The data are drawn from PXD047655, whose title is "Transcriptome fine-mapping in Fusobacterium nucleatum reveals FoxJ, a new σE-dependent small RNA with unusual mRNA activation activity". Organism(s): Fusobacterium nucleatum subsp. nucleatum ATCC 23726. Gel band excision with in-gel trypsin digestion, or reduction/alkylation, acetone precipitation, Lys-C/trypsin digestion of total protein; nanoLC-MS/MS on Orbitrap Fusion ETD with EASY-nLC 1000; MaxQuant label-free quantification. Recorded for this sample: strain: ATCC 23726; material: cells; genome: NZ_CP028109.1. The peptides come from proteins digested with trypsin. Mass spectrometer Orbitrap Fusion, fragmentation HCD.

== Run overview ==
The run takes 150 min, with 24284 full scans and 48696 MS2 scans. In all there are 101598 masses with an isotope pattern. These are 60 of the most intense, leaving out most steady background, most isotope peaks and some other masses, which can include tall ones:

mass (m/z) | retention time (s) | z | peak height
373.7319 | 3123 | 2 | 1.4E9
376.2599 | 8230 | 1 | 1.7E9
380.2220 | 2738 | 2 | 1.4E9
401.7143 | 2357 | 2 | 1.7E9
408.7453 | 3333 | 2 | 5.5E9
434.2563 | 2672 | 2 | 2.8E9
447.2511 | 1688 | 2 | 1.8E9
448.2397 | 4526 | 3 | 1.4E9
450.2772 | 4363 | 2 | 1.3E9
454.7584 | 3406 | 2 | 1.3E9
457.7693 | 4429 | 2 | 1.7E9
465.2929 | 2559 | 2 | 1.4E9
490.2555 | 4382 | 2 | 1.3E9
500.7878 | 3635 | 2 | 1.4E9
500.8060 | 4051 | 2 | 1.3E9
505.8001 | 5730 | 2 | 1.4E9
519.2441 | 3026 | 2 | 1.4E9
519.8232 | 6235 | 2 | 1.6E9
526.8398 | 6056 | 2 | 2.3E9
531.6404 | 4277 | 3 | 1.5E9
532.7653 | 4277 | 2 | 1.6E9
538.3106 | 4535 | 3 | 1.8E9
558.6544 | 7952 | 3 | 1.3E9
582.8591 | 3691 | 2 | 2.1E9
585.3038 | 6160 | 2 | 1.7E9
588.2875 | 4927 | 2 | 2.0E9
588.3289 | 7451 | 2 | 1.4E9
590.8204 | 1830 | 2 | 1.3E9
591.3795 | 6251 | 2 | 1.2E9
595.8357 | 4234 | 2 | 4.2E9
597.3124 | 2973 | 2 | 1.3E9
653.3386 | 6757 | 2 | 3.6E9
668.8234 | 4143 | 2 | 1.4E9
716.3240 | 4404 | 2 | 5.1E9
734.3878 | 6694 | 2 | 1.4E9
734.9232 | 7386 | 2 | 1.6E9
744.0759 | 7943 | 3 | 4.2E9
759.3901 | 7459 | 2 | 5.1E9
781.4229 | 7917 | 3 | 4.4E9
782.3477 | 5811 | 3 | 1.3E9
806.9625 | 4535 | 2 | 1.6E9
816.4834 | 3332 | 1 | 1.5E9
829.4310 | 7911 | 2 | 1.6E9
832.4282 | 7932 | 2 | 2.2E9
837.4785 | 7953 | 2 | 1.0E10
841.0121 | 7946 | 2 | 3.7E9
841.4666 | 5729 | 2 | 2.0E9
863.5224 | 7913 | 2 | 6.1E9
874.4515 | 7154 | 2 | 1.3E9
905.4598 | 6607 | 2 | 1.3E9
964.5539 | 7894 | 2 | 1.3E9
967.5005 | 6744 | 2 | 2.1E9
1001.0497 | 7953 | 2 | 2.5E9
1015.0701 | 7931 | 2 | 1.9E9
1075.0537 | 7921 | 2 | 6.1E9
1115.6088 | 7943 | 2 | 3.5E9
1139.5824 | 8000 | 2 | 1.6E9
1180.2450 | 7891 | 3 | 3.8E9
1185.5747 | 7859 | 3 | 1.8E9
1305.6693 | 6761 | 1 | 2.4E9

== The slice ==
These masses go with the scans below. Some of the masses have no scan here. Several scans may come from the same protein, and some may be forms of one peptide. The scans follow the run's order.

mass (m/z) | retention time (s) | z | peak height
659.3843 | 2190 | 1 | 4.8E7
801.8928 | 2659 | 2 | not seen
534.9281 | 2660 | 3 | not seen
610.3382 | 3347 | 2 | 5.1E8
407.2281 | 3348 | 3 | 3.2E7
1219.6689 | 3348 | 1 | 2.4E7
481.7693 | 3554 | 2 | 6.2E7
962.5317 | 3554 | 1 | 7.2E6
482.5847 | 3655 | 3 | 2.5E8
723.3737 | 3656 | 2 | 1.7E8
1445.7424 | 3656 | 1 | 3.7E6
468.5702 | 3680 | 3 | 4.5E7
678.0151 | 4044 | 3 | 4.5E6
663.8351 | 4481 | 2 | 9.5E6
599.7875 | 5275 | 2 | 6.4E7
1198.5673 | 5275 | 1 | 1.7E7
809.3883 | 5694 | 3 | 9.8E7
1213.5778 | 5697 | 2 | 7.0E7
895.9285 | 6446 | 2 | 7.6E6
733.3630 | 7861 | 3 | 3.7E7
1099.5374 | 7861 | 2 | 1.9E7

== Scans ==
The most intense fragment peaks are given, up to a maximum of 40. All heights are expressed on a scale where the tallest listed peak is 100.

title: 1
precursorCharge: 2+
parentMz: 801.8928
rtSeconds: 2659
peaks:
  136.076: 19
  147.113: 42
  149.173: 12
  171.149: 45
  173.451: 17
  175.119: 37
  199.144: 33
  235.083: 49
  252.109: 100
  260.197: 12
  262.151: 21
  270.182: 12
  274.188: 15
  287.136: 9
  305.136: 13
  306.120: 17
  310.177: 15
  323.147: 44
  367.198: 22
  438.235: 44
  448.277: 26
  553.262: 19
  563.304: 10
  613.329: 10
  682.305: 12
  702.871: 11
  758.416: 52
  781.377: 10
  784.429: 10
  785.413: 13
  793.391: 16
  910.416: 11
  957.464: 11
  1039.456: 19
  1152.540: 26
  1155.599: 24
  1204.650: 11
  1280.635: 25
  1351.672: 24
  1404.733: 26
Sequence: NHAKLEEVEDAGYK, 0.99
Fragment matches: 136.08 Imm-Y, 147.11 y1, 235.08 b2-NH3, 252.11 b2, 305.14 b3-H2O, 306.12 b3-NH3, 310.18 y2, 323.15 b3, 367.20 y3, 438.24 y4, 553.26 y5, 682.31 y6, 781.38 y7, 910.42 y8, 1039.46 y9, 1152.54 y10, 1280.64 y11, 1351.67 y12

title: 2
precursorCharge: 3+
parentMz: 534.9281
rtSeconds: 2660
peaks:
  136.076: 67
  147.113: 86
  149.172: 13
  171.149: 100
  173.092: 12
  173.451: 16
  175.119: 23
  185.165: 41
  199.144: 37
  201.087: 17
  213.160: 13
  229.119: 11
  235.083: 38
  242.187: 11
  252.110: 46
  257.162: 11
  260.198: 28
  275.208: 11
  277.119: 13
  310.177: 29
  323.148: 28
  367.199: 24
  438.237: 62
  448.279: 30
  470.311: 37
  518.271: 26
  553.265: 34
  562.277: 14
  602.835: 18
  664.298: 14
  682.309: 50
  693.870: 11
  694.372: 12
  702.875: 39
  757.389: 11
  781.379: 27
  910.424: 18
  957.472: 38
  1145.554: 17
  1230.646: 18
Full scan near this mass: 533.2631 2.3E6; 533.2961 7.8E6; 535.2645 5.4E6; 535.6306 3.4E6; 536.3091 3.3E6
Same neutral mass as scan 1, in a different charge state and at about the same time. The peaks in common include scan 1's y1, y2, y3, y4, y5, y6, y7 and y8.
Sequence: NHAKLEEVEDAGYK, 0.99
Fragment matches: 136.08 Imm-Y, 147.11 y1, 229.12 internal-EV, 235.08 b2-NH3, 242.19 internal-KL, 252.11 b2, 310.18 y2, 323.15 b3, 367.20 y3, 438.24 y4, 553.27 y5, 664.30 y6-H2O, 682.31 y6, 781.38 y7, 910.42 y8

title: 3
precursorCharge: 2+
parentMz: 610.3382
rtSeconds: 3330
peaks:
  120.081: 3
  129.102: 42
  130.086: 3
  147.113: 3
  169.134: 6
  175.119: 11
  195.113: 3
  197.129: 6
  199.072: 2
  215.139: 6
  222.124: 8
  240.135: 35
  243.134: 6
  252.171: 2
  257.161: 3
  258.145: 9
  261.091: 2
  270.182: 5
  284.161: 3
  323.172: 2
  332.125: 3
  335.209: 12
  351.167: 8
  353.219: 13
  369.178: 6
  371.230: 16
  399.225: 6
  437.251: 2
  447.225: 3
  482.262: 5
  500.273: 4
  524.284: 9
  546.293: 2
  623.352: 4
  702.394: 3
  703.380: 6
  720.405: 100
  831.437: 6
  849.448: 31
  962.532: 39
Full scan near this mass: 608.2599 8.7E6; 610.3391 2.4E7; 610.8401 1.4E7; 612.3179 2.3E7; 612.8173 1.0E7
Sequence: EKLEPVSYVR, 0.99
Fragment matches: 169.13 internal-PV-CO, 175.12 y1, 197.13 internal-PV, 215.14 internal-LE-CO, 240.14 b2-H2O, 243.13 internal-LE, 257.16 y2-NH3, 258.15 b2, 284.16 internal-PVS, 353.22 b3-H2O, 371.23 b3, 437.25 y3, 447.23 internal-PVSY, 482.26 b4-H2O, 500.27 b4, 524.28 y4, 546.29 internal-PVSYV, 623.35 y5, 702.39 y6-H2O, 703.38 y6-NH3, 720.41 y6, 831.44 y7-H2O, 849.45 y7, 962.53 y8

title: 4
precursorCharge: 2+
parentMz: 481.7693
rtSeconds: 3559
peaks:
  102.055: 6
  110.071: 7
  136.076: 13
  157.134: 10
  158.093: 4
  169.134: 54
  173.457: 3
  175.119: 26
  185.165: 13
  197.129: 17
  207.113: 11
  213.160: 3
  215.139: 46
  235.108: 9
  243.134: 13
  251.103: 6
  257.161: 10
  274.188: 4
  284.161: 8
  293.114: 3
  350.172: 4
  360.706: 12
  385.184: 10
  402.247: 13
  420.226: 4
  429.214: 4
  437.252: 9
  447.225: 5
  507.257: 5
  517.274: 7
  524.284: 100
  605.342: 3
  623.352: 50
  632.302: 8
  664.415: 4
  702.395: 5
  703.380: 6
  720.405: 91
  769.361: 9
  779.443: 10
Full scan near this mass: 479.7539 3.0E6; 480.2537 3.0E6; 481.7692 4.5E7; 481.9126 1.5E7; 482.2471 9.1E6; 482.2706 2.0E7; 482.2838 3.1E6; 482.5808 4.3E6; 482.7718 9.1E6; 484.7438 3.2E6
Against scan 3, this peptide measures about 257.14 Da lighter. Recurring here: scan 3's y1, y3, y4, y5 and y6. Shifted by that mass: scan 3's b4 to 243.13 (b2 here).
Sequence: LEPVSYVR, 0.99
Fragment matches: 102.06 Imm-E, 136.08 Imm-Y, 158.09 y1-NH3, 169.13 internal-PV-CO, 175.12 y1, 197.13 internal-PV, 215.14 a2, 243.13 b2, 251.10 internal-SY, 257.16 y2-NH3, 274.19 y2, 284.16 internal-PVS, 350.17 internal-VSY, 360.71 y6++, 420.23 y3-NH3, 437.25 y3, 447.23 internal-PVSY, 507.26 y4-NH3, 524.28 y4, 605.34 y5-H2O, 623.35 y5, 702.40 y6-H2O, 703.38 y6-NH3, 720.41 y6

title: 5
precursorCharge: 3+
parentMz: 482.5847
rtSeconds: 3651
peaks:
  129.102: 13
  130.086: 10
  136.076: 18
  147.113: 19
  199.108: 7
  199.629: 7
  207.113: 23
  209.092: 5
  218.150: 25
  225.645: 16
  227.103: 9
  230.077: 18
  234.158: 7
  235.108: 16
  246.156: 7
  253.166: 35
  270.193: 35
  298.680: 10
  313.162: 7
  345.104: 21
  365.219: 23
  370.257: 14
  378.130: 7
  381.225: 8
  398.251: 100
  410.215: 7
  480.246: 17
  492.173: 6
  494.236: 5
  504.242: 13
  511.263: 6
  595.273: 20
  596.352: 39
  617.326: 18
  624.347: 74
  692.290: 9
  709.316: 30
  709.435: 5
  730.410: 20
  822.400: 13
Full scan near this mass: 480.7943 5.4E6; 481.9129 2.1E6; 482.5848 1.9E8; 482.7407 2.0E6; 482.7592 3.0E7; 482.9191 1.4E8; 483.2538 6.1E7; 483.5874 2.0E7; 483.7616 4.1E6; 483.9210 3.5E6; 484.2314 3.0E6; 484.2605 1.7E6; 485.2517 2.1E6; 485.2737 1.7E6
Sequence: LRQPELNDDFAK, 0.99
Fragment matches: 129.10 y1-H2O, 130.09 y1-NH3, 147.11 y1, 199.11 internal-PE-CO, 199.63 b3++, 209.09 internal-PE-H2O, 218.15 y2, 227.10 internal-PE, 230.08 internal-ND, 253.17 b2-NH3, 270.19 b2, 345.10 internal-NDD, 365.22 y3, 370.26 a3, 378.13 internal-DDF, 381.23 b3-NH3, 398.25 b3, 480.25 y4, 492.17 internal-NDDF, 511.26 internal-RQPE, 595.27 y5, 596.35 a5, 624.35 b5, 692.29 y6-NH3, 709.32 y6, 822.40 y7

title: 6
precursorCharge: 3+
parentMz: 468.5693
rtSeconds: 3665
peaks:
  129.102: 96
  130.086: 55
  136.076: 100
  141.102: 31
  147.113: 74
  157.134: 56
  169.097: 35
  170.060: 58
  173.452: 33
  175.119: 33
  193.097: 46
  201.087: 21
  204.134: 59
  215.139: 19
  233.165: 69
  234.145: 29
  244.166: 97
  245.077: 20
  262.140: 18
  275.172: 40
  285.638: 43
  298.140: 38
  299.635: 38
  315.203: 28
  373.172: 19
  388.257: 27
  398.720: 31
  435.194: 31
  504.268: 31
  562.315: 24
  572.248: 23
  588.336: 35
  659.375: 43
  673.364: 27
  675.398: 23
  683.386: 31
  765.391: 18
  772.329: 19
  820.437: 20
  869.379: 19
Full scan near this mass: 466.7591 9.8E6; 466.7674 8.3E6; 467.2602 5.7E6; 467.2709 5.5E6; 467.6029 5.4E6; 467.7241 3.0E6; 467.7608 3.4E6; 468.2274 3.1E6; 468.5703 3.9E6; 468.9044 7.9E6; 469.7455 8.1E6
Sequence: FPAEYHAAELAGK, 0.99
Fragment matches: 129.10 y1-H2O, 130.09 y1-NH3, 136.08 Imm-Y, 147.11 y1, 204.13 y2, 275.17 y3, 298.14 internal-PAE, 373.17 b6++, 388.26 y4, 398.72 y8++, 588.34 y6, 659.38 y7

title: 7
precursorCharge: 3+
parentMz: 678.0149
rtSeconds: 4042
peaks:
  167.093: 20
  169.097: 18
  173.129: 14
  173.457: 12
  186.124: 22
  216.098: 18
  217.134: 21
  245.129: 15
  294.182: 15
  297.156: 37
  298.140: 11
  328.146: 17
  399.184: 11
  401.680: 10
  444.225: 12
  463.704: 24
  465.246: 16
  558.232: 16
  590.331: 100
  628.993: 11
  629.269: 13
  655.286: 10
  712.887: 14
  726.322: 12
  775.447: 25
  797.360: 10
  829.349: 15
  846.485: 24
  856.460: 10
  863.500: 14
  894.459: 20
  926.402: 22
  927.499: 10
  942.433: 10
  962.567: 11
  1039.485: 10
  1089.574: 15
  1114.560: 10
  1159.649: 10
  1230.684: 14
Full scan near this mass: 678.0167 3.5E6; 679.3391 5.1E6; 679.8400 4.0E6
Sequence: FPAEYH[+57.0215]AAELAGKPAQFK, 0.40
Fragment matches: 169.10 internal-PA, 186.12 internal-GK, 217.13 a2, 245.13 b2, 294.18 y2, 297.16 internal-PAQ, 298.14 internal-PAE, 401.68 b6++, 444.23 internal-PAQF, 558.23 internal-AEYH[+57.0215], 590.33 y5, 628.99 y17+++, 655.29 internal-PAEYH[+57.0215], 712.89 y13++, 726.32 internal-PAEYH[+57.0215]A, 775.45 y7, 846.49 y8, 894.46 y16++, 1159.65 y11, 1230.68 y12

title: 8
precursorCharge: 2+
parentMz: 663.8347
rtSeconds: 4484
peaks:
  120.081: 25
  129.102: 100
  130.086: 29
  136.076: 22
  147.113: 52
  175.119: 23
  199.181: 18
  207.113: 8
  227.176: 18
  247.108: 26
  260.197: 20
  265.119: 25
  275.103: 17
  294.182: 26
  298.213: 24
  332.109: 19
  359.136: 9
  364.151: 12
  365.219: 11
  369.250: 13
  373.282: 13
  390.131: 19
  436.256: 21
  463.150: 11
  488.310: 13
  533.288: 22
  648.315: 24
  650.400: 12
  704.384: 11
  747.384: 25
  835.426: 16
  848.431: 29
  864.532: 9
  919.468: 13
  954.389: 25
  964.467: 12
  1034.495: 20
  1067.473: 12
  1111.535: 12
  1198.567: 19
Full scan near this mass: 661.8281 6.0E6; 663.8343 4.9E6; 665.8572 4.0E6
Sequence: KSFEMTDDLLK, 0.99
Fragment matches: 120.08 Imm-F, 129.10 y1-H2O, 130.09 y1-NH3, 147.11 y1, 260.20 y2, 332.11 internal-TDD, 364.15 internal-SFE, 373.28 y3, 463.15 internal-MTDD, 488.31 y4, 704.38 y6, 835.43 y7, 954.39 b8, 964.47 y8, 1067.47 b9, 1111.54 y9, 1198.57 y10

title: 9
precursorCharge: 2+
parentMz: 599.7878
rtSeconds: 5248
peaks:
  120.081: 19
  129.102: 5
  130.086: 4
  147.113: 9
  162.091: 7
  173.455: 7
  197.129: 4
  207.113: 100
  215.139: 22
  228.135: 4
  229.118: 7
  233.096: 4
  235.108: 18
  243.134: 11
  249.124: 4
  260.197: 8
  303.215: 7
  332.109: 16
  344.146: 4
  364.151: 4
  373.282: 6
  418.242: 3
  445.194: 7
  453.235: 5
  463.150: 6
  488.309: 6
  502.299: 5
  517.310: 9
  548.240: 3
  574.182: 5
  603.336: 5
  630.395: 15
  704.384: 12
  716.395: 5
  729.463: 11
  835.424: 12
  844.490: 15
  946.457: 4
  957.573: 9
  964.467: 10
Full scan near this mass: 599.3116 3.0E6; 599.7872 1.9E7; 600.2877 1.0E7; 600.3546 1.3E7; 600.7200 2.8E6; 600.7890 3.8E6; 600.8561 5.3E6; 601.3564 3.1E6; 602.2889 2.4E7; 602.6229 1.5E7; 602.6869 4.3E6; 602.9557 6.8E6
Compared with scan 8, this peptide measures about 128.09 Da lighter. Recurring here: that scan's y1, y2, y3, y4, y6, y7 and y8.
Sequence: SFEMTDDLLK, 0.99
Fragment matches: 120.08 Imm-F, 129.10 y1-H2O, 130.09 y1-NH3, 147.11 y1, 207.11 a2, 229.12 internal-DL, 233.10 internal-MT, 235.11 b2, 260.20 y2, 332.11 internal-TDD, 344.15 internal-DDL, 364.15 b3, 373.28 y3, 445.19 internal-TDDL, 463.15 internal-MTDD, 488.31 y4, 603.34 y5, 704.38 y6, 835.42 y7, 946.46 y8-H2O, 964.47 y8
Probable co-eluting peptide: ELLDVLVDRK (2+), giving 243.13 b2, 303.22 y2, 418.24 y3, 517.31 y4, 630.40 y5, 729.46 y6, 844.49 y7, 957.57 y8

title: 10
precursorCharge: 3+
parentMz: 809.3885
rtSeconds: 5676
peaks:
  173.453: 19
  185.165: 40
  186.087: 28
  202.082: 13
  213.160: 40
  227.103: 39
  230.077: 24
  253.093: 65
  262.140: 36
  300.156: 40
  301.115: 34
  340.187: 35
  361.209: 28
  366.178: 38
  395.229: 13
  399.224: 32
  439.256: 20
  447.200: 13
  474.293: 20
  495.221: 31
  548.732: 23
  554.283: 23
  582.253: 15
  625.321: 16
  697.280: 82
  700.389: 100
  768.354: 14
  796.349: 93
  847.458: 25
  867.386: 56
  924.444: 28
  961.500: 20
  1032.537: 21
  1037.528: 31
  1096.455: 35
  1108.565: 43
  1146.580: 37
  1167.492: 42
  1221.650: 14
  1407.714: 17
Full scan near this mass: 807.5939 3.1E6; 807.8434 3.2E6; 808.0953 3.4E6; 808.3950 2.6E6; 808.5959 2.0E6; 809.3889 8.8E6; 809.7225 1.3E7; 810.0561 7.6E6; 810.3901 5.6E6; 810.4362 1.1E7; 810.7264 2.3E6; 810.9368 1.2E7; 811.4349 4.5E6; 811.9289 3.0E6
Sequence: DHIESDVANDAINANFPEIVDK, 0.99
Fragment matches: 185.17 internal-IV-CO, 186.09 internal-AN, 202.08 internal-ND-CO, 213.16 internal-IV, 227.10 internal-PE, 230.08 internal-ND, 253.09 b2, 262.14 y2, 300.16 internal-DAI, 301.12 internal-AND, 340.19 internal-PEI, 361.21 y3, 366.18 b3, 439.26 internal-PEIV, 447.20 internal-NANF, 474.29 y4, 495.22 b4, 548.73 b10++, 554.28 internal-PEIVD, 582.25 b5, 697.28 b6, 700.39 y6, 768.35 a7, 796.35 b7, 847.46 y7, 867.39 b8, 961.50 y8, 1032.54 y9, 1096.46 b10, 1146.58 y10, 1167.49 b11

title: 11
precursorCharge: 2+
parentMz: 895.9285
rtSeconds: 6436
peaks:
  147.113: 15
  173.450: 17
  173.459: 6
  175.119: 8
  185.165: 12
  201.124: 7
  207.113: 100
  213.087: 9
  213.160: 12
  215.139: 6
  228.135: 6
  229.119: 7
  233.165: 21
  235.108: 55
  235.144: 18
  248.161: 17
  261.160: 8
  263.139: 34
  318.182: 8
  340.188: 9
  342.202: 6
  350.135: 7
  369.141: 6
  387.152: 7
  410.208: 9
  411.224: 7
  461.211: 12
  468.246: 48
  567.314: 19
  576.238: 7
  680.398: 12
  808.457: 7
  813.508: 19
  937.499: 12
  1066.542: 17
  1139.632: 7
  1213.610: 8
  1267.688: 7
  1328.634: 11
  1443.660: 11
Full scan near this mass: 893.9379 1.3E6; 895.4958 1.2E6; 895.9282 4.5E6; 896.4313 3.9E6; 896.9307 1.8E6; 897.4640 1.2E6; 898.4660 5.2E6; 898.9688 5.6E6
Sequence: SFIDN[+0.9840]FEEQLVGYTK, 0.99
Fragment matches: 147.11 y1, 185.17 internal-LV-CO, 201.12 internal-ID-CO, 207.11 a2, 213.16 internal-LV, 229.12 internal-ID, 233.17 internal-FI-CO, 235.11 b2, 248.16 y2, 261.16 internal-FI, 369.14 internal-EEQ-H2O, 387.15 internal-EEQ, 411.22 y3, 468.25 y4, 567.31 y5, 680.40 y6, 808.46 y7, 937.50 y8, 1066.54 y9, 1213.61 y10, 1328.63 y11, 1443.66 y12

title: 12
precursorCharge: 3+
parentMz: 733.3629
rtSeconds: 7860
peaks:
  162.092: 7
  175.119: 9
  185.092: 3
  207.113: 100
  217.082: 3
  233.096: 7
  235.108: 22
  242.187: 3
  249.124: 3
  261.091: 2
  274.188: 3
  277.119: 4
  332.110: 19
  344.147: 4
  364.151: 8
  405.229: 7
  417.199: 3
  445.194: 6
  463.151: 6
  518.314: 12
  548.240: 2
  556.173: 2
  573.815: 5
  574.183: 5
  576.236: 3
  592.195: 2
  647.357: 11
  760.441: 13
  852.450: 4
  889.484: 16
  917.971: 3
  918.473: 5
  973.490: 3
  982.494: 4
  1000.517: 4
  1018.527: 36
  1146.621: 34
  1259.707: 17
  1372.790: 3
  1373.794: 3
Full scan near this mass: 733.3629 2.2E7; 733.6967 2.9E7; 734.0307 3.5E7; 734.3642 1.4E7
Against scan 9, this peptide measures about 999.51 Da heavier. The peaks in common include scan 9's b2 and b3. Shifted by that mass: that scan's y1 to 1146.62 (y9 here), y2 to 1259.71 (y10 here), y3 to 1372.79 (y11 here).
Sequence: SFEMTDDLLKEELEIMVR, 0.99
Fragment matches: 175.12 y1, 207.11 a2, 217.08 internal-TD, 233.10 internal-MT, 235.11 b2, 242.19 internal-LK, 249.12 internal-FE-CO, 261.09 internal-EM, 274.19 y2, 277.12 internal-FE, 332.11 internal-TDD, 344.15 internal-DDL, 364.15 b3, 405.23 y3, 445.19 internal-TDDL, 463.15 internal-MTDD, 518.31 y4, 573.82 y9++, 647.36 y5, 760.44 y6, 852.45 y14++, 889.48 y7, 917.97 y15++, 918.47 y15++ iso1, 973.49 y16-H2O++, 982.49 y16++, 1000.52 y8-H2O, 1018.53 y8, 1146.62 y9, 1259.71 y10, 1372.79 y11, 1373.79 y11 iso1

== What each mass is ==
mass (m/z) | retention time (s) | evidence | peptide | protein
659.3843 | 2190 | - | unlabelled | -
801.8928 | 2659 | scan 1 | NHAKLEEVEDAGYK | tig
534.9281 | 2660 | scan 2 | NHAKLEEVEDAGYK | tig
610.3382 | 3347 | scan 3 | EKLEPVSYVR | tig
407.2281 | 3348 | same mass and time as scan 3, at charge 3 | EKLEPVSYVR | tig
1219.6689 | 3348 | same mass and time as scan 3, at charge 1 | EKLEPVSYVR | tig
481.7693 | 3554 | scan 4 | LEPVSYVR | tig
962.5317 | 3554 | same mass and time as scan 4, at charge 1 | LEPVSYVR | tig
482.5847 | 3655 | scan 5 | LRQPELNDDFAK | tig
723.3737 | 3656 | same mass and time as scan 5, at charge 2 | LRQPELNDDFAK | tig
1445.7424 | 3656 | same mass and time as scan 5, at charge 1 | LRQPELNDDFAK | tig
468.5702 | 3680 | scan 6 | FPAEYHAAELAGK | tig
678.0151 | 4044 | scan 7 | FPAEYH[+57.0215]AAELAGKPAQFK (only a guess) | tig, if the peptide is right
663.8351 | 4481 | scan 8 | KSFEMTDDLLK | tig
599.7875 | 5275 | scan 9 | SFEMTDDLLK | tig
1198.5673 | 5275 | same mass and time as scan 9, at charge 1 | SFEMTDDLLK | tig
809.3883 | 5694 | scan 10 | DHIESDVANDAINANFPEIVDK | tig
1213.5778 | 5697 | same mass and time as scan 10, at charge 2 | DHIESDVANDAINANFPEIVDK | tig
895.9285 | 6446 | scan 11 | SFIDN[+0.9840]FEEQLVGYTK | tig
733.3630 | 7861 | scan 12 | SFEMTDDLLKEELEIMVR | tig
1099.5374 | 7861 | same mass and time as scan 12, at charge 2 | SFEMTDDLLKEELEIMVR | tig

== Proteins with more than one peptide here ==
- Scans 1, 2, 3, 4, 5, 6, 8, 9, 10, 11 and 12: 10 peptides of Trigger factor (tig, Q8R5Z2). These scans cover residues 60-91, 126-158, 194-208, 218-230 and 244-255 of its 429 residues. Scan 7 may belong here too.